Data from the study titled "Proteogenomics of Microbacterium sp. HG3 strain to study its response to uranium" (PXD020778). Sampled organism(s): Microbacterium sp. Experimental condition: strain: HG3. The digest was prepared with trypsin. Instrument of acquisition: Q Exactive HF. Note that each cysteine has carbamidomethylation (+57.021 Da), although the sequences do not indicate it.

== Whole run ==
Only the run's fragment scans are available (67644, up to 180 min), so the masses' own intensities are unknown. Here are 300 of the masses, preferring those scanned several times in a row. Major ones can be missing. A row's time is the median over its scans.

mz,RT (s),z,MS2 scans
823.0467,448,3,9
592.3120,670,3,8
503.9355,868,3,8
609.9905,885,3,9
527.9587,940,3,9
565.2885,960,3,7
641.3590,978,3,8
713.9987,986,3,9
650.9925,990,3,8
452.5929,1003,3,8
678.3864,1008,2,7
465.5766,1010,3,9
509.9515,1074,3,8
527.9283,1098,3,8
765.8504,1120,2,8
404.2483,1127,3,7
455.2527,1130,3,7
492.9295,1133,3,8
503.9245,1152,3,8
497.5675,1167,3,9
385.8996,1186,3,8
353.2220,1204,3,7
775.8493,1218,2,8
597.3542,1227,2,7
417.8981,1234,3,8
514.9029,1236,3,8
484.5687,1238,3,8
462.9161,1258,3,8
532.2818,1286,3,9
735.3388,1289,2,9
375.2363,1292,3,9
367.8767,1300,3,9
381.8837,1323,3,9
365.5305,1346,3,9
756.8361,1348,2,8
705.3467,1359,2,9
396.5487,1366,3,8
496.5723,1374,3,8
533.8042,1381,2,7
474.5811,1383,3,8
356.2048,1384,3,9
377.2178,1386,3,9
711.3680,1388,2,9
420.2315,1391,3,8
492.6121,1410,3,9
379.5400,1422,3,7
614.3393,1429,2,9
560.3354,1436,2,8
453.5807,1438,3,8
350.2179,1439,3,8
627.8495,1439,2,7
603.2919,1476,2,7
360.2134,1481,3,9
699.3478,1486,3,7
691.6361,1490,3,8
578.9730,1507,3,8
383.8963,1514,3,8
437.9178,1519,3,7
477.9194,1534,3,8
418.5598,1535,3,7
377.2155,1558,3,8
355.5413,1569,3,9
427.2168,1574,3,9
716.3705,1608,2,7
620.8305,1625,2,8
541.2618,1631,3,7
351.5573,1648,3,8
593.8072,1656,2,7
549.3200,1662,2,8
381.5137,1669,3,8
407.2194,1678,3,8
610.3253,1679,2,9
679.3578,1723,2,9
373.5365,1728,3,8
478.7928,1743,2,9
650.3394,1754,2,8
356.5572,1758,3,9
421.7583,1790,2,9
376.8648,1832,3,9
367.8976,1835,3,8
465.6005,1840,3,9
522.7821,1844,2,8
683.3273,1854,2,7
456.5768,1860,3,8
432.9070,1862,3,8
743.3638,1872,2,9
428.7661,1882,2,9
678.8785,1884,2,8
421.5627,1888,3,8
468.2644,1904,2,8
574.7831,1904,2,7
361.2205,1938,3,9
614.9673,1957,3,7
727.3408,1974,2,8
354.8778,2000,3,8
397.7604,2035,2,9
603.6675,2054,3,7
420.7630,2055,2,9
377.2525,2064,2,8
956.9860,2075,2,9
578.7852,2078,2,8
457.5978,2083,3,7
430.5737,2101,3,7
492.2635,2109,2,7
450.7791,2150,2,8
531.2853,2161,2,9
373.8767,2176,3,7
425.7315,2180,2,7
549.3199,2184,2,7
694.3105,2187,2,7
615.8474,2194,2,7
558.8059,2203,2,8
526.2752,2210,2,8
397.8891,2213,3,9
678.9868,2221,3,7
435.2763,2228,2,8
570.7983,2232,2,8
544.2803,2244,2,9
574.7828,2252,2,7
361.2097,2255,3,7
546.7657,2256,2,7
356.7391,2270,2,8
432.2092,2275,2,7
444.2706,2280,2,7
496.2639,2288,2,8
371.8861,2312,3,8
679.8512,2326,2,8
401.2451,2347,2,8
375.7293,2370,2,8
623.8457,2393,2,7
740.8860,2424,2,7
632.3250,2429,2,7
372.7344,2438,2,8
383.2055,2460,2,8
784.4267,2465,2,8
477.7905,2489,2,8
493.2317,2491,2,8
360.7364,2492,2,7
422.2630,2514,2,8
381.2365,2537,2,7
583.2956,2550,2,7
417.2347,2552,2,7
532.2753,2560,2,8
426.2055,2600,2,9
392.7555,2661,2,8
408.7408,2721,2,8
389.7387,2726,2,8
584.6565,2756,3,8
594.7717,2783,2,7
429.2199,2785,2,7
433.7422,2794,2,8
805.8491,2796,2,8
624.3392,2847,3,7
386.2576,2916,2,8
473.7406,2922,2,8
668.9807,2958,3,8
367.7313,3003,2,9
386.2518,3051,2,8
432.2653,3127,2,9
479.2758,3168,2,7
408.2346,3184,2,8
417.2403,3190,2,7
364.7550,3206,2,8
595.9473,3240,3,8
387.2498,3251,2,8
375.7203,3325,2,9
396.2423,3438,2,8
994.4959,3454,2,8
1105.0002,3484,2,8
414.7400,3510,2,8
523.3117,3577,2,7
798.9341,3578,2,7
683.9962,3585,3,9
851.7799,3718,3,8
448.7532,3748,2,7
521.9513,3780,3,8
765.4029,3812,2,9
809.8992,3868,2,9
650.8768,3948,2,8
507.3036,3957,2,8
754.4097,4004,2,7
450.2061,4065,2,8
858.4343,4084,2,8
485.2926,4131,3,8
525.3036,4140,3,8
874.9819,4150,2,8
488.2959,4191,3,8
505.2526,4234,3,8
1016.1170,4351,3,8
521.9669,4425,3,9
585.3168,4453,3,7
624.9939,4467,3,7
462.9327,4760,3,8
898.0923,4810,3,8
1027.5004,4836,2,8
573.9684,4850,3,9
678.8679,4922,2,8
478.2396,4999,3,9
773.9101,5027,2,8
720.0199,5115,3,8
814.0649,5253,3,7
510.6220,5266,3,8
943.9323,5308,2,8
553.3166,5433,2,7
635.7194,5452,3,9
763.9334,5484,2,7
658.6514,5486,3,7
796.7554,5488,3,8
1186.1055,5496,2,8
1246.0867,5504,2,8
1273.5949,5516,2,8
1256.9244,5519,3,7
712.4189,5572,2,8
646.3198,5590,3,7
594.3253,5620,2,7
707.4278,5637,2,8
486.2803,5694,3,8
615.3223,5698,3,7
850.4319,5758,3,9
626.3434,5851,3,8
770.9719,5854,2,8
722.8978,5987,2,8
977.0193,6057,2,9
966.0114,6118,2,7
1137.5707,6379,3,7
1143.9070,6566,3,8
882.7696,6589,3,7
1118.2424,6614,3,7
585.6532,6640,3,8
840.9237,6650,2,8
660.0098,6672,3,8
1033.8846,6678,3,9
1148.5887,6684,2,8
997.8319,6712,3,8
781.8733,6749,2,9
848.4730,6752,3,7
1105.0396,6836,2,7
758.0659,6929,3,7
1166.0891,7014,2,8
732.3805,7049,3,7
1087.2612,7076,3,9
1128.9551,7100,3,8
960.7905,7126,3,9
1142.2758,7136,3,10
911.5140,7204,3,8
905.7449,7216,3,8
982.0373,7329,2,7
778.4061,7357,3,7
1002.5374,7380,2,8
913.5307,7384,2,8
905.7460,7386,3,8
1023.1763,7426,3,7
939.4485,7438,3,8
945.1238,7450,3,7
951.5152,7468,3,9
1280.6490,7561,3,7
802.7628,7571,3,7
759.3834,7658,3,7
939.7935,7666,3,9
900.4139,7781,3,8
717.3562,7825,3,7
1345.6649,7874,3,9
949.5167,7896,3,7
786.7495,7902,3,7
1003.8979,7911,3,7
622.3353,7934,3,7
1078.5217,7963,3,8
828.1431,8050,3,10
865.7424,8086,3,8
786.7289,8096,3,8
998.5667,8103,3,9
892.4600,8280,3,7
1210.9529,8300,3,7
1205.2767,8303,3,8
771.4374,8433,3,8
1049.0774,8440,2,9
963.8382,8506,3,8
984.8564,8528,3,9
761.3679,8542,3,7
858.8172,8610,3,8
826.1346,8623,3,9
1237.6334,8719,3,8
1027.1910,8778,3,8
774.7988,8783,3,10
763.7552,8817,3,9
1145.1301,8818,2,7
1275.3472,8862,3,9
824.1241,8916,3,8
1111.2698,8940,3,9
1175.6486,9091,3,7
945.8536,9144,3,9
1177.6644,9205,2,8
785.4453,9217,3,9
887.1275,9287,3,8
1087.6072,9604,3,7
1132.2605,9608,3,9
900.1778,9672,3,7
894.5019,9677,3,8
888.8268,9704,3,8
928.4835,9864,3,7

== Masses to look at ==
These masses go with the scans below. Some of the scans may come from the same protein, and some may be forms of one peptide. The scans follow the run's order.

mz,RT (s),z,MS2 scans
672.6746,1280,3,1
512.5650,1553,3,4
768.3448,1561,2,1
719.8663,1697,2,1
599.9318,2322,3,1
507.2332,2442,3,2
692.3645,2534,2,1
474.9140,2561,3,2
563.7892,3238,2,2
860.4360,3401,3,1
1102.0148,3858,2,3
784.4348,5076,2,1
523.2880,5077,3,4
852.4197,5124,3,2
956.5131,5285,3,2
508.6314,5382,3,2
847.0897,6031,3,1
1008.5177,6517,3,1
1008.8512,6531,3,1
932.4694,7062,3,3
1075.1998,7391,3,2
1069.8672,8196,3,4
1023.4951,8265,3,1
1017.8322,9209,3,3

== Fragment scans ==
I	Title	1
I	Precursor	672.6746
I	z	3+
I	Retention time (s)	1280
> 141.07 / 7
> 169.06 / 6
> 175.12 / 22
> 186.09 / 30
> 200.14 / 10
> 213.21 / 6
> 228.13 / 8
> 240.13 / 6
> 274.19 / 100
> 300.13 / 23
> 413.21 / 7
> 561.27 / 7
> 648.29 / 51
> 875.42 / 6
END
Peak identities: 175.12 -> y_1 +R, 274.19 -> y_2 +V, 561.27 -> y_5 +GDD, 648.29 -> y_6 +S, 875.42 -> y_8 +NL, 186.09 -> b_2 +AN, 300.13 -> b_3 +N, 413.21 -> b_4 +L, 169.06 -> b_2-NH3, 200.14 -> int NL-CO, 228.13 -> int NL
Peptide: ANNLLKEKDDNLSGDDVR
Conf.: tentative
Other contenders: ANNILKEKDDNLSGDDVR - tentative
Protein: DNA gyrase subunit B (gyrB, A0AAJ5VBE1, Microbacterium maritypicum)

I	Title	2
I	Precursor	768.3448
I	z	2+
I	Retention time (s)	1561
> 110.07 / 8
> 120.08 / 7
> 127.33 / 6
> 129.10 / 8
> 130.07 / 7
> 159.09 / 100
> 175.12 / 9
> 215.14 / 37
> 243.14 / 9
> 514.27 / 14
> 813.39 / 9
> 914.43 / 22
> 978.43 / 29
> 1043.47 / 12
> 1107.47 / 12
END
Peak identities: 175.12 -> y_1 +R, 514.27 -> y_4 +HTT, 978.43 -> y_8, 1107.47 -> y_9 +E, 243.14 -> b_2 +EL, 813.39 -> y_7-CH4SO, 914.43 -> y_8-CH4SO, 1043.47 -> y_9-CH4SO, 215.14 -> a_2, 110.07 -> Imm-H, 159.09 -> Imm-W
Peptide: ELWETTM[Oxidation]DHTTR
Conf.: fairly confident
Protein: DNA gyrase subunit B (gyrB, A0AAJ5VBE1, Microbacterium maritypicum)

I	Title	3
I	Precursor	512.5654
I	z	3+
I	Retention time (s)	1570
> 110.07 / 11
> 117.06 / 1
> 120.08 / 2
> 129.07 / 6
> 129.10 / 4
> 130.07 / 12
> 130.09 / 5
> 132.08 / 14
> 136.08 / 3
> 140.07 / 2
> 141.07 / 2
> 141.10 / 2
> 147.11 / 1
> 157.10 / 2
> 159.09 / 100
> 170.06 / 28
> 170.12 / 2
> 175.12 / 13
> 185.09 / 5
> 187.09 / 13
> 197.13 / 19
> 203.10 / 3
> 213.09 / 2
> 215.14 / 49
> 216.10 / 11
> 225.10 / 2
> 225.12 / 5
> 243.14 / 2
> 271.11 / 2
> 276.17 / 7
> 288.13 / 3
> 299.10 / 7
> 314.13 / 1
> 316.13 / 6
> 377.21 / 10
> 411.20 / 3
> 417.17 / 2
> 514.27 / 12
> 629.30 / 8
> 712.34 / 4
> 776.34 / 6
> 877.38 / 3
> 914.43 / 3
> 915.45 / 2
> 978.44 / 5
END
The same neutral mass as scan 2, in a different charge state and at about the same time. Shared peaks include scan 2's b_2, y_1, y_4 and y_8.
Peak identities: 175.12 -> y_1 +R, 276.17 -> y_2 +T, 377.21 -> y_3 +T, 514.27 -> y_4 +H, 629.30 -> y_5 +D, 776.34 -> y_6 +M[Oxidation], 877.38 -> y_7 +T, 978.44 -> y_8 +T, 243.14 -> b_2 +EL, 712.34 -> y_6-CH4SO, 914.43 -> y_8-CH4SO, 225.12 -> b_2-H2O, 411.20 -> b_3-H2O, 215.14 -> a_2, 185.09 -> int TT-H2O, 203.10 -> int TT, 288.13 -> int WE-CO, 316.13 -> int WE, 417.17 -> int WET, 110.07 -> Imm-H, 159.09 -> Imm-W
Peptide: ELWETTM[Oxidation]DHTTR
Conf.: confident
Protein: DNA gyrase subunit B (gyrB, A0AAJ5VBE1, Microbacterium maritypicum)

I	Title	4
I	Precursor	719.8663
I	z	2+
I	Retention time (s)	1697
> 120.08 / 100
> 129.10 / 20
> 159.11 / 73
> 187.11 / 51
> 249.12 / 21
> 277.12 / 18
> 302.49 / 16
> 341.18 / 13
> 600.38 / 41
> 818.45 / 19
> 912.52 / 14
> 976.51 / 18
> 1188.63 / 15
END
Peak identities: 600.38 -> y_5, 818.45 -> y_7 +AM[Oxidation], 976.51 -> y_9 +SA, 187.11 -> b_2 +SV, 129.10 -> y_1-H2O, 912.52 -> y_9-CH4SO, 1188.63 -> y_11-CH4SO, 159.11 -> a_2, 249.12 -> int FE-CO, 277.12 -> int FE, 341.18 -> int PDK, 120.08 -> Imm-F
Peptide: SVFESAAM[Oxidation]PDKLK
Conf.: fairly confident
Protein: DNA gyrase subunit B (gyrB, A0AAJ5VBE1, Microbacterium maritypicum)

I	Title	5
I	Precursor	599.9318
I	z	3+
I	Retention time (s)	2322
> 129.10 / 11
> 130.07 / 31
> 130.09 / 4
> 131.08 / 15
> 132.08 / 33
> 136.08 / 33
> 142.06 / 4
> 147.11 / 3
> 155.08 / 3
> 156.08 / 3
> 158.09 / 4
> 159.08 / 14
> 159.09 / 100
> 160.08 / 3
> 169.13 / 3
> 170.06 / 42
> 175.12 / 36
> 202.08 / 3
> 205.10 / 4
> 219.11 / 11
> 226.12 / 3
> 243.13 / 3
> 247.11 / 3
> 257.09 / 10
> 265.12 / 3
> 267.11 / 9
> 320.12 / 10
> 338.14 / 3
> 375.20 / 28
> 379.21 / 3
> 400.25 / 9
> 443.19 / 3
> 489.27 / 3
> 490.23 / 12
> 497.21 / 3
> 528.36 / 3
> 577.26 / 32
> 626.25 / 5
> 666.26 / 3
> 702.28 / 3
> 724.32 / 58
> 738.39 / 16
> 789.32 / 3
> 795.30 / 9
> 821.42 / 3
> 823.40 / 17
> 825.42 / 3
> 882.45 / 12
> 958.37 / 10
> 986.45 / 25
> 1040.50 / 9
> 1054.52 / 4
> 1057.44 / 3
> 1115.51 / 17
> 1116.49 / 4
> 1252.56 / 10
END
Peak identities: 175.12 -> y_1 +R, 375.20 -> y_3 +AE, 490.23 -> y_4 +D, 577.26 -> y_5 +S, 724.32 -> y_6 +F, 823.40 -> y_7 +V, 986.45 -> y_8 +Y, 1115.51 -> y_9 +E, 1252.56 -> y_10 +H, 158.09 -> y_1-NH3, 666.26 -> b_6-NH3, 795.30 -> b_7-NH3, 958.37 -> b_8-NH3, 1057.44 -> b_9-NH3, 131.08 -> int SA-CO, 159.08 -> int SA, 202.08 -> int SN, 267.11 -> int HE, 338.14 -> int AHE, 136.08 -> Imm-Y, 159.09 -> Imm-W
Peptide: WSNSAHEYVFSDAER
Conf.: confident
Protein: DNA gyrase subunit B (gyrB, A0AAJ5VBE1, Microbacterium maritypicum)

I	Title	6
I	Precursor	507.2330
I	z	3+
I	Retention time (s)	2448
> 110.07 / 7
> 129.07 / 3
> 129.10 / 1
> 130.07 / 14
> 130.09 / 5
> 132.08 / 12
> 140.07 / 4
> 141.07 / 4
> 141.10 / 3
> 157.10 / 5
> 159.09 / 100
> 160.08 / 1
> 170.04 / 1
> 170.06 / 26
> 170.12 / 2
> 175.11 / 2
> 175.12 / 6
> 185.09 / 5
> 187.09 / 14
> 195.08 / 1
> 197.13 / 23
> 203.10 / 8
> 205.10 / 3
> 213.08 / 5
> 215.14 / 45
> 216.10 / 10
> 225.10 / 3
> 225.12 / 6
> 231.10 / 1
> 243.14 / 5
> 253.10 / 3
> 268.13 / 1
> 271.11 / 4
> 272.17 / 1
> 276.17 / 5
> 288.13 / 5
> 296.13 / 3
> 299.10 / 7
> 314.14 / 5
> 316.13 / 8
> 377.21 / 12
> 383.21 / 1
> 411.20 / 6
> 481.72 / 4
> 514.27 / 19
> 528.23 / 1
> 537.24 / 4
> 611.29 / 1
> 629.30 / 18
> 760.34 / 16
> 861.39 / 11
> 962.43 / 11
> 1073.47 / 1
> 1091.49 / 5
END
Relative to scan 3, the neutral mass is about 16.00 Da lighter. Recurring here: that scan's b_2, y_1, y_2, y_3, y_4 and y_5. Moved by the same mass: that scan's y_7 to 861.39, y_8 to 962.43.
Peak identities: 175.12 -> y_1 +R, 276.17 -> y_2 +T, 377.21 -> y_3 +T, 514.27 -> y_4 +H, 629.30 -> y_5 +D, 861.39 -> y_7 +TM, 962.43 -> y_8 +T, 481.72 -> y_8++, 1091.49 -> y_9 +E, 243.14 -> b_2 +EL, 611.29 -> y_5-H2O, 1073.47 -> y_9-H2O, 537.24 -> y_9-H2O++, 225.12 -> b_2-H2O, 411.20 -> b_3-H2O, 215.14 -> a_2, 185.09 -> int TT-H2O, 203.10 -> int TT, 225.10 -> int DH-CO, 231.10 -> int ET, 253.10 -> int DH, 288.13 -> int WE-CO, 316.13 -> int WE, 110.07 -> Imm-H, 159.09 -> Imm-W
Peptide: ELWETTMDHTTR
Conf.: confident
Protein: DNA gyrase subunit B (gyrB, A0AAJ5VBE1, Microbacterium maritypicum)

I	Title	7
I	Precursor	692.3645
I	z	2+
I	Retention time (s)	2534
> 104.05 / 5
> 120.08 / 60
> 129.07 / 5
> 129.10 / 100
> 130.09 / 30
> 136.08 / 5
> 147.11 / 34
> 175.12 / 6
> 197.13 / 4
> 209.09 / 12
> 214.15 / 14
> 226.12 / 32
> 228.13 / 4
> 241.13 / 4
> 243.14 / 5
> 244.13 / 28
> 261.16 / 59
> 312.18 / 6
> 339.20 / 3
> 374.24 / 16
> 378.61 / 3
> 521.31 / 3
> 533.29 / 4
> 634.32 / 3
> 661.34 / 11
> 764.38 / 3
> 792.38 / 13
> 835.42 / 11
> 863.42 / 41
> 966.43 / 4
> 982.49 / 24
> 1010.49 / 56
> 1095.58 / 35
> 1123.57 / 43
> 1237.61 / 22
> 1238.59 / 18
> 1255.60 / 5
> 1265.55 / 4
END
Peak identities: 147.11 -> y_1 +K, 261.16 -> y_2 +N, 374.24 -> y_3 +L, 521.31 -> y_4 +F, 533.29 -> b_4, 661.34 -> b_5 +Q, 792.38 -> b_6 +M, 863.42 -> b_7 +A, 1010.49 -> b_8 +F, 1123.57 -> b_9 +L, 1237.61 -> b_10 +N, 129.10 -> y_1-H2O, 130.09 -> y_1-NH3, 243.14 -> y_2-H2O, 244.13 -> y_2-NH3, 241.13 -> b_2-NH3, 835.42 -> a_7, 982.49 -> a_8, 1095.58 -> a_9, 228.13 -> int LN, 104.05 -> Imm-M, 120.08 -> Imm-F
Peptide: TRFQQMAFLNK
Conf.: confident
Protein: DNA gyrase subunit B (gyrB, A0AAJ5VBE1, Microbacterium maritypicum)

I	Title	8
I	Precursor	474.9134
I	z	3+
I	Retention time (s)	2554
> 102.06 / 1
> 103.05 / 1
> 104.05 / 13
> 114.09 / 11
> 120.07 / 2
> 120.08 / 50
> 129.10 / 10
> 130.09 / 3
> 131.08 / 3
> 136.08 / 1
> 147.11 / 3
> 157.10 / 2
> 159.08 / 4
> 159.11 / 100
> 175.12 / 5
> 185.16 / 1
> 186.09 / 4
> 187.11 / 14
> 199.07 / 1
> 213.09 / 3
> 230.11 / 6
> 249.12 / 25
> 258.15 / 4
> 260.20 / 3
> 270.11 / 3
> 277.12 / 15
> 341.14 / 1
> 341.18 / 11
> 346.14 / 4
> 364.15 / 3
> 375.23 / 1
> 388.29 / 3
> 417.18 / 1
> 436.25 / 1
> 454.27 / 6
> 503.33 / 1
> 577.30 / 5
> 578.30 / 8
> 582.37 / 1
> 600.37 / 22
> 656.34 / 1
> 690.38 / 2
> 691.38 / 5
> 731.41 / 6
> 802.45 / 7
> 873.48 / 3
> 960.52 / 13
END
Against scan 4, the neutral mass is about 16.00 Da lighter. Shared peaks include that scan's b_2 and y_5. Moved by the same mass: scan 4's y_7 to 802.45, y_9 to 960.52.
Peak identities: 147.11 -> y_1 +K, 260.20 -> y_2 +L, 388.29 -> y_3 +K, 503.33 -> y_4 +D, 600.37 -> y_5 +P, 731.41 -> y_6 +M, 802.45 -> y_7 +A, 873.48 -> y_8 +A, 960.52 -> y_9 +S, 187.11 -> b_2 +SV, 129.10 -> y_1-H2O, 130.09 -> y_1-NH3, 582.37 -> y_5-H2O, 159.11 -> a_2, 131.08 -> int SA-CO, 159.08 -> int SA, 213.09 -> int PD, 230.11 -> int SAA, 249.12 -> int FE-CO, 277.12 -> int FE, 341.18 -> int PDK, 346.14 -> int FES-H2O, 364.15 -> int FES, 454.27 -> int PDKL, 102.06 -> Imm-E, 104.05 -> Imm-M, 120.08 -> Imm-F
Peptide: SVFESAAMPDKLK
Conf.: confident
Protein: DNA gyrase subunit B (gyrB, A0AAJ5VBE1, Microbacterium maritypicum)

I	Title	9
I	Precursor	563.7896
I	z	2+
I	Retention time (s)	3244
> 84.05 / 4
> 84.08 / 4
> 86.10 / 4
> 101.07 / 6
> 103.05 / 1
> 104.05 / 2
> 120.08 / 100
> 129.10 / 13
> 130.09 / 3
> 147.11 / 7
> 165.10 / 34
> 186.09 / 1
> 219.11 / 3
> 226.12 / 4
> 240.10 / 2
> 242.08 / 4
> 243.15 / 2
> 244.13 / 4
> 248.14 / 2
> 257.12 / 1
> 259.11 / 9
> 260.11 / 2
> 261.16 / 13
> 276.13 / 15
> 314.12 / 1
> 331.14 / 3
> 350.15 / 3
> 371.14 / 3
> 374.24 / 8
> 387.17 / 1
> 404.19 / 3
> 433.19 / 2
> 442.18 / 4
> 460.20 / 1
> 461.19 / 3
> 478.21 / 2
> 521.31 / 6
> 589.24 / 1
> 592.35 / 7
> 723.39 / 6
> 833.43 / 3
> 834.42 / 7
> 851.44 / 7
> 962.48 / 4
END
Relative to scan 7, the neutral mass is about 257.15 Da lighter. The peaks in common include that scan's y_1, y_2, y_3 and y_4. Shifted by that mass: scan 7's b_4 to 276.13 (b_2 here), b_5 to 404.19 (b_3 here).
Peak identities: 147.11 -> y_1 +K, 261.16 -> y_2 +N, 374.24 -> y_3 +L, 521.31 -> y_4 +F, 592.35 -> y_5 +A, 723.39 -> y_6 +M, 851.44 -> y_7 +Q, 276.13 -> b_2 +FQ, 404.19 -> b_3 +Q, 129.10 -> y_1-H2O, 130.09 -> y_1-NH3, 243.15 -> y_2-H2O, 244.13 -> y_2-NH3, 834.42 -> y_7-NH3, 962.48 -> y_8-NH3, 259.11 -> b_2-NH3, 387.17 -> b_3-NH3, 589.24 -> b_5-NH3, 248.14 -> a_2, 219.11 -> int AF, 257.12 -> int QQ, 260.11 -> int QM, 331.14 -> int QMA, 350.15 -> int MAF, 478.21 -> int QMAF, 84.05 -> Imm-Q-NH3, 84.08 -> Imm-K-NH3, 86.10 -> Imm-L/I, 101.07 -> Imm-Q, 104.05 -> Imm-M, 120.08 -> Imm-F
Peptide: FQQMAFLNK
Conf.: confident
Protein: DNA gyrase subunit B (gyrB, A0AAJ5VBE1, Microbacterium maritypicum)

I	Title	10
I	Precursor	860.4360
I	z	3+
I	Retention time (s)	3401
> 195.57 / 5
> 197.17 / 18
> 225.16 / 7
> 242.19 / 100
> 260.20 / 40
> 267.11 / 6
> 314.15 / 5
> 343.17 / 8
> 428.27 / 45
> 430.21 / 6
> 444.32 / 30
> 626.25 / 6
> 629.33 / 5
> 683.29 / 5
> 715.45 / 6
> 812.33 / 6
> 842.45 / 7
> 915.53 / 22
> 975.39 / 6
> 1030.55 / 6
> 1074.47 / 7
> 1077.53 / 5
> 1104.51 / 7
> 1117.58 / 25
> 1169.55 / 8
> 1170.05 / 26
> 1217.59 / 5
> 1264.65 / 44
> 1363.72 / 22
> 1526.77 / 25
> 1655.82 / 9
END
Peak identities: 260.20 -> y_2 +LK, 444.32 -> y_4 +AL, 715.45 -> y_6 +RD, 915.53 -> y_8 +AE, 1030.55 -> y_9 +D, 1117.58 -> y_10 +S, 1264.65 -> y_11 +F, 1363.72 -> y_12 +V, 1526.77 -> y_13 +Y, 1655.82 -> y_14 +E, 1169.55 -> y_20++, 242.19 -> b_2 +LK, 428.27 -> b_3 +W, 629.33 -> b_5 +SN, 225.16 -> b_2-NH3, 267.11 -> int HE, 343.17 -> int RDA
Peptide: LKWSNSAHEYVFSDAERDALLK
Conf.: confident
Protein: DNA gyrase subunit B (gyrB, A0AAJ5VBE1, Microbacterium maritypicum)

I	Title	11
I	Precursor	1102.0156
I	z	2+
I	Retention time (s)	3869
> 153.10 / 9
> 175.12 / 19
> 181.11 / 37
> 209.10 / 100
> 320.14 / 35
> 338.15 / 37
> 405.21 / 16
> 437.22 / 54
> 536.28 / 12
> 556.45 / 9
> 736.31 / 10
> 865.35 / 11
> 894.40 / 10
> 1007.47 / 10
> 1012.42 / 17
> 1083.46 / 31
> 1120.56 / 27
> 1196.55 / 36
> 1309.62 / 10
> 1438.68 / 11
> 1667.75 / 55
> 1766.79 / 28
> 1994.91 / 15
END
Peak identities: 175.12 -> y_1 +R, 405.21 -> y_3 +TE, 736.31 -> y_6 +SED, 865.35 -> y_7 +E, 1012.42 -> y_8 +F, 1083.46 -> y_9 +A, 1196.55 -> y_10 +I, 1309.62 -> y_11 +I, 1438.68 -> y_12 +E, 1667.75 -> y_14 +ND, 1766.79 -> y_15 +V, 1994.91 -> y_17 +EV, 209.10 -> b_2 +HA, 338.15 -> b_3 +E, 437.22 -> b_4 +V, 536.28 -> b_5 +V, 894.40 -> b_8 +NDE, 1007.47 -> b_9 +I, 1120.56 -> b_10 +I, 320.14 -> b_3-H2O, 181.11 -> a_2
Peptide: HAEVVNDEIIAFESEDTER
Conf.: confident
Protein: DNA gyrase subunit B (gyrB, A0AAJ5VBE1, Microbacterium maritypicum)

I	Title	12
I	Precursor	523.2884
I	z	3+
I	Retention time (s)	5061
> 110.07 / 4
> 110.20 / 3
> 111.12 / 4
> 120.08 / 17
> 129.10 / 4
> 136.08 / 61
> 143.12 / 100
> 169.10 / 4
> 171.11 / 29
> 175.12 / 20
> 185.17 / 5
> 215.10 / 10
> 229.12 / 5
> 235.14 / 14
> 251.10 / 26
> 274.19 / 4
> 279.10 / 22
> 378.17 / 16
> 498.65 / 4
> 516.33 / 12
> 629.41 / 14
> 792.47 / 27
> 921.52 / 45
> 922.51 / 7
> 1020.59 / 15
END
Peak identities: 175.12 -> y_1 +R, 274.19 -> y_2 +V, 516.33 -> y_4 +NK, 629.41 -> y_5 +L, 792.47 -> y_6 +Y, 921.52 -> y_7 +E, 1020.59 -> y_8 +V, 171.11 -> b_2 +GL, 143.12 -> a_2, 215.10 -> int VD, 229.12 -> int VE, 251.10 -> int DY-CO, 279.10 -> int DY, 378.17 -> int VDY, 136.08 -> Imm-Y
Peptide: GLVDYVEYLNKVR
Conf.: confident
Protein: DNA gyrase subunit B (gyrB, A0AAJ5VBE1, Microbacterium maritypicum)

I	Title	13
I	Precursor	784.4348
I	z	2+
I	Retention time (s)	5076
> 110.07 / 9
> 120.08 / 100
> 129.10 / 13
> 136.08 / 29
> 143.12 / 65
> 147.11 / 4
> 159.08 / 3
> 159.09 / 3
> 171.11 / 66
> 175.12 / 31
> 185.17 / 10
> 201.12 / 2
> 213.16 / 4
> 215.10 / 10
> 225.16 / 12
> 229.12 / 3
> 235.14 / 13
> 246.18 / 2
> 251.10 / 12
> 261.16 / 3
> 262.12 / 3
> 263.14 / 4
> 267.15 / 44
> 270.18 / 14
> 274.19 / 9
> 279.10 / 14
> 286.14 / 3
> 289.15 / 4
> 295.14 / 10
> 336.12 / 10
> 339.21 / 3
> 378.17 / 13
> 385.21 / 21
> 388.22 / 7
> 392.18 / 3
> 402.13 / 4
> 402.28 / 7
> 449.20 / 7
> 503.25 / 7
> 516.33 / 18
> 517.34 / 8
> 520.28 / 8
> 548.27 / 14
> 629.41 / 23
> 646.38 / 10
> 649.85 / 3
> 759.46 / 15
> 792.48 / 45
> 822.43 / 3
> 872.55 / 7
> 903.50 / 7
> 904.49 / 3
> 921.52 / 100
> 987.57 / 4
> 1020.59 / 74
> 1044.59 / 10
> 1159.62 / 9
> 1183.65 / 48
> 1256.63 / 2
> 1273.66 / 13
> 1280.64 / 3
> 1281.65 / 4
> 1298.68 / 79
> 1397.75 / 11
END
Same neutral mass as scan 12, in a different charge state and at about the same time. Recurring here: scan 12's b_2, y_1, y_2, y_4, y_5, y_6, y_7 and y_8.
Peak identities: 175.12 -> y_1 +R, 274.19 -> y_2 +V, 402.28 -> y_3 +K, 516.33 -> y_4 +N, 629.41 -> y_5 +L, 792.48 -> y_6 +Y, 921.52 -> y_7 +E, 1020.59 -> y_8 +V, 1183.65 -> y_9 +Y, 1298.68 -> y_10 +D, 649.85 -> y_10++, 1397.75 -> y_11 +V, 171.11 -> b_2 +GL, 270.18 -> b_3 +V, 385.21 -> b_4 +D, 548.27 -> b_5 +Y, 388.22 -> y_6-NH3++, 903.50 -> y_7-H2O, 904.49 -> y_7-NH3, 1281.65 -> y_10-NH3, 143.12 -> a_2, 520.28 -> a_5, 185.17 -> int LV-CO, 201.12 -> int VE-CO, 213.16 -> int LV, 215.10 -> int VD, 229.12 -> int VE, 235.14 -> int YV-CO, 251.10 -> int DY-CO, 263.14 -> int YV, 279.10 -> int DY, 378.17 -> int VDY, 392.18 -> int YVE, 136.08 -> Imm-Y
Peptide: GLVDYVEYLNKVR
Conf.: fairly confident
Protein: DNA gyrase subunit B (gyrB, A0AAJ5VBE1, Microbacterium maritypicum)
Probably co-isolated: FFNDGDIIEGTIVK (2+), giving 147.11 -> y_1, 246.18 -> y_2, 295.14 -> b_2, 517.34 -> y_5, 646.38 -> y_6, 759.46 -> y_7, 872.55 -> y_8, 987.57 -> y_9, 1044.59 -> y_10, 1159.62 -> y_11, 1273.66 -> y_12

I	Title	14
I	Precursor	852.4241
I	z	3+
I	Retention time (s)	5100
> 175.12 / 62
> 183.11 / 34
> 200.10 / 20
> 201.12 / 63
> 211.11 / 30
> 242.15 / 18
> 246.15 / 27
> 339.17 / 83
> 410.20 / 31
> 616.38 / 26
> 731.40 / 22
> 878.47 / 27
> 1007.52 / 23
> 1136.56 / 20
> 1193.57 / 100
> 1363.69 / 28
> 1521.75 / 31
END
Peak identities: 175.12 -> y_1 +R, 246.15 -> y_2 +A, 616.38 -> y_5 +IEK, 731.40 -> y_6 +D, 878.47 -> y_7 +F, 1007.52 -> y_8 +E, 1136.56 -> y_9 +E, 1193.57 -> y_10 +G, 1363.69 -> y_12 +GI, 1521.75 -> y_14 +GT, 211.11 -> b_2-H2O, 339.17 -> b_3-H2O, 410.20 -> b_4-H2O, 201.12 -> a_2, 200.10 -> int QA, 242.15 -> int IQ
Peptide: EVQAM[Oxidation]IQAFGTGIGEEFDIEKAR
Conf.: fairly confident
Protein: DNA gyrase subunit B (gyrB, A0AAJ5VBE1, Microbacterium maritypicum)

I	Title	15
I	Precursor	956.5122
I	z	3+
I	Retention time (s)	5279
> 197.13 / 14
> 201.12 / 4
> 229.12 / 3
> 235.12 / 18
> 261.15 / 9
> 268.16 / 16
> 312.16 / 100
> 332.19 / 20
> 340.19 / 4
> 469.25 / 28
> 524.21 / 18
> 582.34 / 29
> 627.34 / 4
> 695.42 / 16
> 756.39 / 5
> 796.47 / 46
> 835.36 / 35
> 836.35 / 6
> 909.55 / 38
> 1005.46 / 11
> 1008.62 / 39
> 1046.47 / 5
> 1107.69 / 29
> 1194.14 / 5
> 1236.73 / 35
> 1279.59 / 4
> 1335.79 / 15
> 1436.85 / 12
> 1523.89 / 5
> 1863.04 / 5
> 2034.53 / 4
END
Peak identities: 261.15 -> y_3 +GGK, 332.19 -> y_4 +A, 469.25 -> y_5 +H, 582.34 -> y_6 +L, 695.42 -> y_7 +I, 796.47 -> y_8 +T, 909.55 -> y_9 +L, 1008.62 -> y_10 +V, 1107.69 -> y_11 +V, 1236.73 -> y_12 +E, 1335.79 -> y_13 +V, 1436.85 -> y_14 +T, 1523.89 -> y_15 +S, 1863.04 -> y_18 +PNK, 268.16 -> b_3 +GIP, 1005.46 -> b_10, 197.13 -> int PV, 201.12 -> int TV, 229.12 -> int VE, 235.12 -> int PH, 312.16 -> int PVD, 524.21 -> int PHSSD, 627.34 -> int PNKSTV
Peptide: GIPVDPHSSDPNKSTVEVVLTILHAGGK
Conf.: confident
Protein: DNA gyrase subunit B (gyrB, A0AAJ5VBE1, Microbacterium maritypicum)

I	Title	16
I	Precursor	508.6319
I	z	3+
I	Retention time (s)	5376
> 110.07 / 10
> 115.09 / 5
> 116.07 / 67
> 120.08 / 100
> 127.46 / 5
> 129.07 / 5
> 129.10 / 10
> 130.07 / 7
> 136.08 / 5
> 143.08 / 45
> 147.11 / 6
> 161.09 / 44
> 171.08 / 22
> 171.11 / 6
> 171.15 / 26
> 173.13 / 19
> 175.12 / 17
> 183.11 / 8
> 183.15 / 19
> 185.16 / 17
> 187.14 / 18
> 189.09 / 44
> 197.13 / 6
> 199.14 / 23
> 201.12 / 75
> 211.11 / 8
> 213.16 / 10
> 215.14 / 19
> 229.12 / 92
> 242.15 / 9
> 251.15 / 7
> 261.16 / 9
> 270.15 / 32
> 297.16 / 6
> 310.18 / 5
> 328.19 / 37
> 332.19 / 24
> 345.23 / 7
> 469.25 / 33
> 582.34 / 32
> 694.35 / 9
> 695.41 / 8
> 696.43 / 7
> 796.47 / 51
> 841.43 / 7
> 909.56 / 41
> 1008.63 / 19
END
Compared with scan 15, this peptide measures about 1343.64 Da lighter. The peaks in common include scan 15's y_3, y_4, y_5, y_6, y_7, y_8 and y_10.
Peak identities: 147.11 -> y_1 +K, 261.16 -> y_3 +GG, 332.19 -> y_4 +A, 469.25 -> y_5 +H, 582.34 -> y_6 +L, 695.41 -> y_7 +I, 796.47 -> y_8 +T, 1008.63 -> y_10 +VL, 189.09 -> b_2 +ST, 129.10 -> y_1-H2O, 171.08 -> b_2-H2O, 270.15 -> b_3-H2O, 161.09 -> a_2, 310.18 -> int VEV-H2O, 328.19 -> int VEV, 110.07 -> Imm-H
Peptide: STVEVVLTILHAGGK
Conf.: confident
Protein: DNA gyrase subunit B (gyrB, A0AAJ5VBE1, Microbacterium maritypicum)

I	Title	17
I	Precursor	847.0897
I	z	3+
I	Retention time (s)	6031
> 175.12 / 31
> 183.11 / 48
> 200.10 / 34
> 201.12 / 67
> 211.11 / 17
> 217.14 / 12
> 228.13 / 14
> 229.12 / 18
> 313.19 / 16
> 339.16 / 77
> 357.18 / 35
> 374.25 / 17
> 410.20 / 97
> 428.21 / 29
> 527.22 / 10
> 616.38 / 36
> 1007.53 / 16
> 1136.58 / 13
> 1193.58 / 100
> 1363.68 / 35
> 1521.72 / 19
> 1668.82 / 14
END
Relative to scan 14, this peptide measures about 16.00 Da lighter. The peaks in common include scan 14's y_1, y_5, y_8, y_9, y_10, y_12 and y_14.
Peak identities: 175.12 -> y_1 +R, 374.25 -> y_3 +KA, 616.38 -> y_5 +IE, 1007.53 -> y_8 +EFD, 1136.58 -> y_9 +E, 1193.58 -> y_10 +G, 1363.68 -> y_12 +GI, 1521.72 -> y_14 +GT, 1668.82 -> y_15 +F, 229.12 -> b_2 +EV, 357.18 -> b_3 +Q, 428.21 -> b_4 +A, 211.11 -> b_2-H2O, 339.16 -> b_3-H2O, 410.20 -> b_4-H2O, 201.12 -> a_2, 200.10 -> int QA, 228.13 -> int VQ, 313.19 -> int IQA
Peptide: EVQAMIQAFGTGIGEEFDIEKAR
Conf.: confident
Protein: DNA gyrase subunit B (gyrB, A0AAJ5VBE1, Microbacterium maritypicum)

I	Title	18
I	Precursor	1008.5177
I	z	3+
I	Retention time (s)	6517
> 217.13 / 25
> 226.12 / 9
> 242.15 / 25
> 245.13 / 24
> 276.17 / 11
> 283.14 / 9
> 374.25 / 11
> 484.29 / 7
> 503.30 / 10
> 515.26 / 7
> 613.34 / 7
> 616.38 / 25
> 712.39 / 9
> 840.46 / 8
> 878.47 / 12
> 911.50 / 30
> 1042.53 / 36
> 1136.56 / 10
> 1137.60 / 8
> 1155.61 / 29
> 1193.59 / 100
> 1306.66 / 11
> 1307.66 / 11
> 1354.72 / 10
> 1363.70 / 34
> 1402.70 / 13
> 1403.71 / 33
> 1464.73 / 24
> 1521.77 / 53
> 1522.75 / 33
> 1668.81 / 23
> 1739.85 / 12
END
Peak identities: 374.25 -> y_3 +KAR, 503.30 -> y_4 +E, 616.38 -> y_5 +I, 878.47 -> y_7 +FD, 1136.56 -> y_9 +EE, 1193.59 -> y_10 +G, 1306.66 -> y_11 +I, 1363.70 -> y_12 +G, 1464.73 -> y_13 +T, 1521.77 -> y_14 +G, 1668.81 -> y_15 +F, 1739.85 -> y_16 +A, 242.15 -> b_3 +ALG, 484.29 -> b_5 +NK, 613.34 -> b_6 +E, 712.39 -> b_7 +V, 840.46 -> b_8 +Q, 911.50 -> b_9 +A, 1042.53 -> b_10 +M, 1155.61 -> b_11 +I, 1354.72 -> b_13 +QA, 1137.60 -> b_11-H2O, 1307.66 -> y_11 13C
Peptide: ALGNKEVQAMIQAFGTGIGEEFDIEKAR as its M+1 isotope
Conf.: confident
Protein: DNA gyrase subunit B (gyrB, A0AAJ5VBE1, Microbacterium maritypicum)

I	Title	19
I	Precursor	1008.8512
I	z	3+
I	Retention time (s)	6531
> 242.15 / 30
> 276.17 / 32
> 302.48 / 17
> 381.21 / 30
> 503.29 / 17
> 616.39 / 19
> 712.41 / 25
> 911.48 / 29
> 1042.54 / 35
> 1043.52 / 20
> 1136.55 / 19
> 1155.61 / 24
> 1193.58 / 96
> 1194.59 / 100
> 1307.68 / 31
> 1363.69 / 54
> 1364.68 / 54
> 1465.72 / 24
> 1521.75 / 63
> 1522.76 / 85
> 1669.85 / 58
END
Peak identities: 503.29 -> y_4, 616.39 -> y_5 +I, 1136.55 -> y_9, 1193.58 -> y_10 +G, 1363.69 -> y_12 +GI, 1521.75 -> y_14 +GT, 242.15 -> b_3 +ALG, 712.41 -> b_7, 911.48 -> b_9 +QA, 1042.54 -> b_10 +M, 1155.61 -> b_11 +I, 1194.59 -> y_10 13C, 1364.68 -> y_12 13C, 1522.76 -> y_14 13C
Peptide: ALGNKEVQAMIQAFGTGIGEEFDIEKAR as its M+2 isotope
Conf.: fairly confident
Protein: DNA gyrase subunit B (gyrB, A0AAJ5VBE1, Microbacterium maritypicum)

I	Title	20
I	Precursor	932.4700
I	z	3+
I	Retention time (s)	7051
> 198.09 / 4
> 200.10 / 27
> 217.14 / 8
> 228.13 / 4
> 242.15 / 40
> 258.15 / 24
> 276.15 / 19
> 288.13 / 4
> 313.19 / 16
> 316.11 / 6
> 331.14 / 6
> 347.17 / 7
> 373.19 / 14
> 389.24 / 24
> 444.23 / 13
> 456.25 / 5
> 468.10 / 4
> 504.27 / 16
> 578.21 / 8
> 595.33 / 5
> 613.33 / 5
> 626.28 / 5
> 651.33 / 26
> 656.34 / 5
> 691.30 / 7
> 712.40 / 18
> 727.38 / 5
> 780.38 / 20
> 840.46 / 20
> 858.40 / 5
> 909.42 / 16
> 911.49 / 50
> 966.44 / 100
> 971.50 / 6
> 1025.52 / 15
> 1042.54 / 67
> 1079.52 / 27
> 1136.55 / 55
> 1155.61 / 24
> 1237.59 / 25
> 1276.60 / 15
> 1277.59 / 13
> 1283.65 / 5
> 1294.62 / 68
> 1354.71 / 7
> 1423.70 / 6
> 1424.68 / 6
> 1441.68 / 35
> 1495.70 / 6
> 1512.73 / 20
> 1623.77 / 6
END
Peak identities: 276.15 -> y_2 +EK, 389.24 -> y_3 +I, 504.27 -> y_4 +D, 651.33 -> y_5 +F, 780.38 -> y_6 +E, 909.42 -> y_7 +E, 966.44 -> y_8 +G, 1079.52 -> y_9 +I, 1136.55 -> y_10 +G, 1237.59 -> y_11 +T, 1294.62 -> y_12 +G, 1441.68 -> y_13 +F, 1512.73 -> y_14 +A, 242.15 -> b_3 +ALG, 613.33 -> b_6 +NKE, 712.40 -> b_7 +V, 840.46 -> b_8 +Q, 911.49 -> b_9 +A, 456.25 -> b_9++, 1042.54 -> b_10 +M, 1155.61 -> b_11 +I, 1354.71 -> b_13 +QA, 258.15 -> y_2-H2O, 1276.60 -> y_12-H2O, 1277.59 -> y_12-NH3, 1495.70 -> y_14-NH3, 1623.77 -> y_15-NH3, 200.10 -> int QA, 228.13 -> int VQ, 313.19 -> int IQA, 316.11 -> int GEE, 331.14 -> int QAM, 347.17 -> int QAF, 373.19 -> int MIQ, 444.23 -> int QAMI
Peptide: ALGNKEVQAMIQAFGTGIGEEFDIEK
Conf.: confident
Protein: DNA gyrase subunit B (gyrB, A0AAJ5VBE1, Microbacterium maritypicum)

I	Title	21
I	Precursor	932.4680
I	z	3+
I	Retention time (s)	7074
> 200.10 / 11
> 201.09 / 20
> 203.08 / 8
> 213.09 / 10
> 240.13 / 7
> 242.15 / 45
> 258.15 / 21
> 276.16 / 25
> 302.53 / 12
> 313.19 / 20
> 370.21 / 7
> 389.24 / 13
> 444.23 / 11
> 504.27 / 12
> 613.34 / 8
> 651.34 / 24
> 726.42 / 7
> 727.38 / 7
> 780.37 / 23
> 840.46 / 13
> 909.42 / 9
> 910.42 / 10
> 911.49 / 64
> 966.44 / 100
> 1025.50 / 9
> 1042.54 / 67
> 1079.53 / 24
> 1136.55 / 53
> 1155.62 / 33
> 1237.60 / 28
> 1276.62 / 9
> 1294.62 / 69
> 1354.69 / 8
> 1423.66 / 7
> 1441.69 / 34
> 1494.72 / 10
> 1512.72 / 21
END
Same precursor as scan 20 and at about the same time. Shared peaks include scan 20's y_7, y_8, y_9, y_10, y_11, y_12, y_13 and y_14.
Peak identities: 276.16 -> y_2 +EK, 389.24 -> y_3 +I, 504.27 -> y_4 +D, 651.34 -> y_5 +F, 780.37 -> y_6 +E, 909.42 -> y_7 +E, 966.44 -> y_8 +G, 1079.53 -> y_9 +I, 1136.55 -> y_10 +G, 1237.60 -> y_11 +T, 1294.62 -> y_12 +G, 1441.69 -> y_13 +F, 1512.72 -> y_14 +A, 242.15 -> b_3 +ALG, 613.34 -> b_6 +NKE, 840.46 -> b_8 +VQ, 911.49 -> b_9 +A, 1042.54 -> b_10 +M, 1155.62 -> b_11 +I, 258.15 -> y_2-H2O, 1276.62 -> y_12-H2O, 1423.66 -> y_13-H2O, 1494.72 -> y_14-H2O, 1025.50 -> b_10-NH3, 200.10 -> int QA, 203.08 -> int AM, 313.19 -> int IQA, 444.23 -> int QAMI, 910.42 -> y_7 13C
Peptide: ALGNKEVQAMIQAFGTGIGEEFDIEK
Conf.: confident
Protein: DNA gyrase subunit B (gyrB, A0AAJ5VBE1, Microbacterium maritypicum)

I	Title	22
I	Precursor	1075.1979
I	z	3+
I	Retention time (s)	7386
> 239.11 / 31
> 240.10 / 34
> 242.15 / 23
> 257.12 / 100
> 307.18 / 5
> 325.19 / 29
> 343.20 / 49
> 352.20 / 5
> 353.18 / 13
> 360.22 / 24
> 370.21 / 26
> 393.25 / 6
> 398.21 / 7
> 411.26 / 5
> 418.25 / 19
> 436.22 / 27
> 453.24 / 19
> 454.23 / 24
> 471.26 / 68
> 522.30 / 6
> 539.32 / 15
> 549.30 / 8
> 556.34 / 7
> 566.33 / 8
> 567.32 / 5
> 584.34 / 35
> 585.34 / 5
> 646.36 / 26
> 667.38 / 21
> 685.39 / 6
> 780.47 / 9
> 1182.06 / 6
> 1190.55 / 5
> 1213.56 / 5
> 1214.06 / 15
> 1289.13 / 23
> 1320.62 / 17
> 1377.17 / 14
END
Peak identities: 418.25 -> y_3 +SRR, 646.36 -> y_5 +VE, 1213.56 -> y_22++, 1320.62 -> y_24++ +TI, 1377.17 -> y_25++ +I, 343.20 -> b_3 +TLQ, 471.26 -> b_4 +Q, 584.34 -> b_5 +I, 685.39 -> b_6 +T, 1190.55 -> y_10-NH3, 325.19 -> b_3-H2O, 453.24 -> b_4-H2O, 454.23 -> b_4-NH3, 566.33 -> b_5-H2O, 567.32 -> b_5-NH3, 667.38 -> b_6-H2O, 780.47 -> b_7-H2O, 556.34 -> a_5, 242.15 -> int LQ, 257.12 -> int QQ, 370.21 -> int LQQ
Peptide: TLQQITIEDAAAADEIFSVLM[Oxidation]GEDVESRR
Conf.: fairly confident
Protein: DNA gyrase subunit B (gyrB, A0AAJ5VBE1, Microbacterium maritypicum)

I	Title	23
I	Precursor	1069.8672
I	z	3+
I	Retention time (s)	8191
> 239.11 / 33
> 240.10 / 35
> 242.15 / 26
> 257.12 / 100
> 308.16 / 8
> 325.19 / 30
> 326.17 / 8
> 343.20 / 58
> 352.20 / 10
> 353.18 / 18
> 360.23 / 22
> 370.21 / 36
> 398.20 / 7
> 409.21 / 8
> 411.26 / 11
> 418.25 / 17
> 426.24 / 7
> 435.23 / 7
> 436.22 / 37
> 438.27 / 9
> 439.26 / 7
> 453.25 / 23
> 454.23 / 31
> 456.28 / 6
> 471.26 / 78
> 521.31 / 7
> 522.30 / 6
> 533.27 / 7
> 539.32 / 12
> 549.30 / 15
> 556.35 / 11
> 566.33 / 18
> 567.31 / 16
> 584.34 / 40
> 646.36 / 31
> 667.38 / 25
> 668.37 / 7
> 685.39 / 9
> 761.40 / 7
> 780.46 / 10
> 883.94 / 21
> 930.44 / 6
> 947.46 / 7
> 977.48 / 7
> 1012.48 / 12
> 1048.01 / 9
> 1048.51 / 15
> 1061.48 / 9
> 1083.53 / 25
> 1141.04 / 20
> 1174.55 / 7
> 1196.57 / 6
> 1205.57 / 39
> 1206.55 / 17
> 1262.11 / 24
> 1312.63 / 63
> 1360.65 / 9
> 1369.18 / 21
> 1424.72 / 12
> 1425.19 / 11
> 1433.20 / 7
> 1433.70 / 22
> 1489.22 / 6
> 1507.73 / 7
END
Against scan 22, this peptide measures about 15.99 Da lighter. Shared peaks include that scan's b_3, b_4, b_5, b_6, y_3 and y_5. Moved by the same mass, divided by the ion's charge: scan 22's y_22++ to 1205.57, y_24++ to 1312.63, y_25++ to 1369.18.
Peak identities: 418.25 -> y_3 +SRR, 646.36 -> y_5 +VE, 761.40 -> y_6 +D, 947.46 -> y_8 +GE, 883.94 -> y_15++, 1012.48 -> y_18++ +AAD, 1048.01 -> y_19++ +A, 1083.53 -> y_20++ +A, 1141.04 -> y_21++ +D, 1205.57 -> y_22++ +E, 1262.11 -> y_23++ +I, 1312.63 -> y_24++ +T, 1369.18 -> y_25++ +I, 1433.20 -> y_26++ +Q, 343.20 -> b_3 +TLQ, 471.26 -> b_4 +Q, 584.34 -> b_5 +I, 685.39 -> b_6 +T, 930.44 -> y_8-NH3, 1061.48 -> y_9-NH3, 1174.55 -> y_10-NH3, 1360.65 -> y_12-NH3, 1507.73 -> y_13-NH3, 1196.57 -> y_22-H2O++, 325.19 -> b_3-H2O, 326.17 -> b_3-NH3, 453.25 -> b_4-H2O, 454.23 -> b_4-NH3, 566.33 -> b_5-H2O, 567.31 -> b_5-NH3, 667.38 -> b_6-H2O, 668.37 -> b_6-NH3, 780.46 -> b_7-H2O, 556.35 -> a_5, 242.15 -> int LQ, 257.12 -> int QQ, 370.21 -> int LQQ, 456.28 -> int QITI, 1048.51 -> y_19++ 13C
Peptide: TLQQITIEDAAAADEIFSVLMGEDVESRR
Conf.: confident
Protein: DNA gyrase subunit B (gyrB, A0AAJ5VBE1, Microbacterium maritypicum)

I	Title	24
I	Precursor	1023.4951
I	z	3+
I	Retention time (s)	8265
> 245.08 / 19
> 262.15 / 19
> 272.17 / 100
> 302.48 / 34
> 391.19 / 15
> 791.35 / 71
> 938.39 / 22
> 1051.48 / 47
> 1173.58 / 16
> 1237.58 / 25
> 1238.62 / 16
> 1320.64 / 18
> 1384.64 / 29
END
Peak identities: 262.15 -> y_2 +SR, 391.19 -> y_3 +E, 791.35 -> y_7, 938.39 -> y_8 +M[Oxidation], 1051.48 -> y_9 +L, 1237.58 -> y_11 +SV, 1384.64 -> y_12 +F, 1173.58 -> y_11-CH4SO, 1320.64 -> y_12-CH4SO, 1238.62 -> b_12-NH3, 245.08 -> int ED
Peptide: TLQQITIEDAAAADEIFSVLM[Oxidation]GEDVESR as its M+1 isotope
Conf.: tentative
Other contenders: TLQQ[Deamidated]ITIEDAAAADEIFSVLM[Oxidation]GEDVESR - doubtful; TLQ[Deamidated]QITIEDAAAADEIFSVLM[Oxidation]GEDVESR - doubtful
Protein: DNA gyrase subunit B (gyrB, A0AAJ5VBE1, Microbacterium maritypicum)

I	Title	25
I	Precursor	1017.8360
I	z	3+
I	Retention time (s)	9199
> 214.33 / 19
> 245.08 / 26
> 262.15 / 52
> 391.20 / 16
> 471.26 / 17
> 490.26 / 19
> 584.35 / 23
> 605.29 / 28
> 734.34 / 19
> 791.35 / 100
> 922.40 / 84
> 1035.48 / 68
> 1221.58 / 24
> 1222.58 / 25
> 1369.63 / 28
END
Relative to scan 23, the neutral mass is about 156.09 Da lighter. Recurring here: scan 23's b_4 and b_5. Moved by the same mass: that scan's y_5 to 490.26 (y_4 here), y_6 to 605.29 (y_5 here), y_8 to 791.35 (y_7 here).
Peak identities: 262.15 -> y_2 +SR, 391.20 -> y_3 +E, 490.26 -> y_4 +V, 605.29 -> y_5 +D, 734.34 -> y_6 +E, 791.35 -> y_7 +G, 922.40 -> y_8 +M, 1035.48 -> y_9 +L, 1221.58 -> y_11 +SV, 471.26 -> b_4, 584.35 -> b_5 +I, 245.08 -> int ED, 1222.58 -> y_11 13C
Peptide: TLQQITIEDAAAADEIFSVLMGEDVESR
Conf.: fairly confident
Protein: DNA gyrase subunit B (gyrB, A0AAJ5VBE1, Microbacterium maritypicum)

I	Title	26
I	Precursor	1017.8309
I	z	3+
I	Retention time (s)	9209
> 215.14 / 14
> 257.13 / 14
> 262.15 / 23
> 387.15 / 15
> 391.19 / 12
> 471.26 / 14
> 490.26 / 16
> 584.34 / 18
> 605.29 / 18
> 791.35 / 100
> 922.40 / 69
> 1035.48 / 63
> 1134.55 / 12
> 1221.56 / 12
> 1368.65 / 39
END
Same precursor as scan 25 and at about the same time. Shared peaks include scan 25's b_5, y_2, y_3, y_4, y_5, y_7, y_8 and y_9.
Peak identities: 262.15 -> y_2 +SR, 391.19 -> y_3 +E, 490.26 -> y_4 +V, 605.29 -> y_5 +D, 791.35 -> y_7 +GE, 922.40 -> y_8 +M, 1035.48 -> y_9 +L, 1134.55 -> y_10 +V, 1368.65 -> y_12 +FS, 215.14 -> b_2 +TL, 471.26 -> b_4 +QQ, 584.34 -> b_5 +I, 257.13 -> int QQ, 387.15 -> int EDAA
Peptide: TLQQITIEDAAAADEIFSVLMGEDVESR
Conf.: fairly confident
Protein: DNA gyrase subunit B (gyrB, A0AAJ5VBE1, Microbacterium maritypicum)

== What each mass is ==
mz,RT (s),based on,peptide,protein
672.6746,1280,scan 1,ANNLLKEKDDNLSGDDVR (I or L uncertain),gyrB
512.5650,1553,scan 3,ELWETTM[Oxidation]DHTTR,gyrB
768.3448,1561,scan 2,ELWETTM[Oxidation]DHTTR,gyrB
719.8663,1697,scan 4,SVFESAAM[Oxidation]PDKLK,gyrB
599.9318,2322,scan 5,WSNSAHEYVFSDAER,gyrB
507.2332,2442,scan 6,ELWETTMDHTTR,gyrB
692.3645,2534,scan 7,TRFQQMAFLNK,gyrB
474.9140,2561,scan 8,SVFESAAMPDKLK,gyrB
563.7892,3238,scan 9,FQQMAFLNK,gyrB
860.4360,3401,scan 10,LKWSNSAHEYVFSDAERDALLK,gyrB
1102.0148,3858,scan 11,HAEVVNDEIIAFESEDTER,gyrB
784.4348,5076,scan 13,GLVDYVEYLNKVR,gyrB
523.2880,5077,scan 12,GLVDYVEYLNKVR,gyrB
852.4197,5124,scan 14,EVQAM[Oxidation]IQAFGTGIGEEFDIEKAR,gyrB
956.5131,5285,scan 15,GIPVDPHSSDPNKSTVEVVLTILHAGGK,gyrB
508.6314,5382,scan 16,STVEVVLTILHAGGK,gyrB
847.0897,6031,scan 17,EVQAMIQAFGTGIGEEFDIEKAR,gyrB
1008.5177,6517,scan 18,ALGNKEVQAMIQAFGTGIGEEFDIEKAR as its M+1 isotope,gyrB
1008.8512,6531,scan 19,ALGNKEVQAMIQAFGTGIGEEFDIEKAR as its M+2 isotope,gyrB
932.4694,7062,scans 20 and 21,ALGNKEVQAMIQAFGTGIGEEFDIEK,gyrB
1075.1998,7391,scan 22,TLQQITIEDAAAADEIFSVLM[Oxidation]GEDVESRR,gyrB
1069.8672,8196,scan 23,TLQQITIEDAAAADEIFSVLMGEDVESRR,gyrB
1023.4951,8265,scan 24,TLQQITIEDAAAADEIFSVLM[Oxidation]GEDVESR as its M+1 isotope (uncertain),gyrB
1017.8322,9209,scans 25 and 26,TLQQITIEDAAAADEIFSVLMGEDVESR,gyrB

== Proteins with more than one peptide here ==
- Scans 1, 2, 3, 4, 5, 6, 7, 8, 9, 10, 11, 12, 13, 14, 15, 16, 17, 18, 19, 20, 21, 22, 23, 24, 25 and 26: 16 peptides of DNA gyrase subunit B (gyrB, A0AAJ5VBE1, Microbacterium maritypicum). These scans cover residues 105-132, 219-229, 266-297, 348-365, 445-457, 510-537, 585-606 and 634-674 of its 689 residues.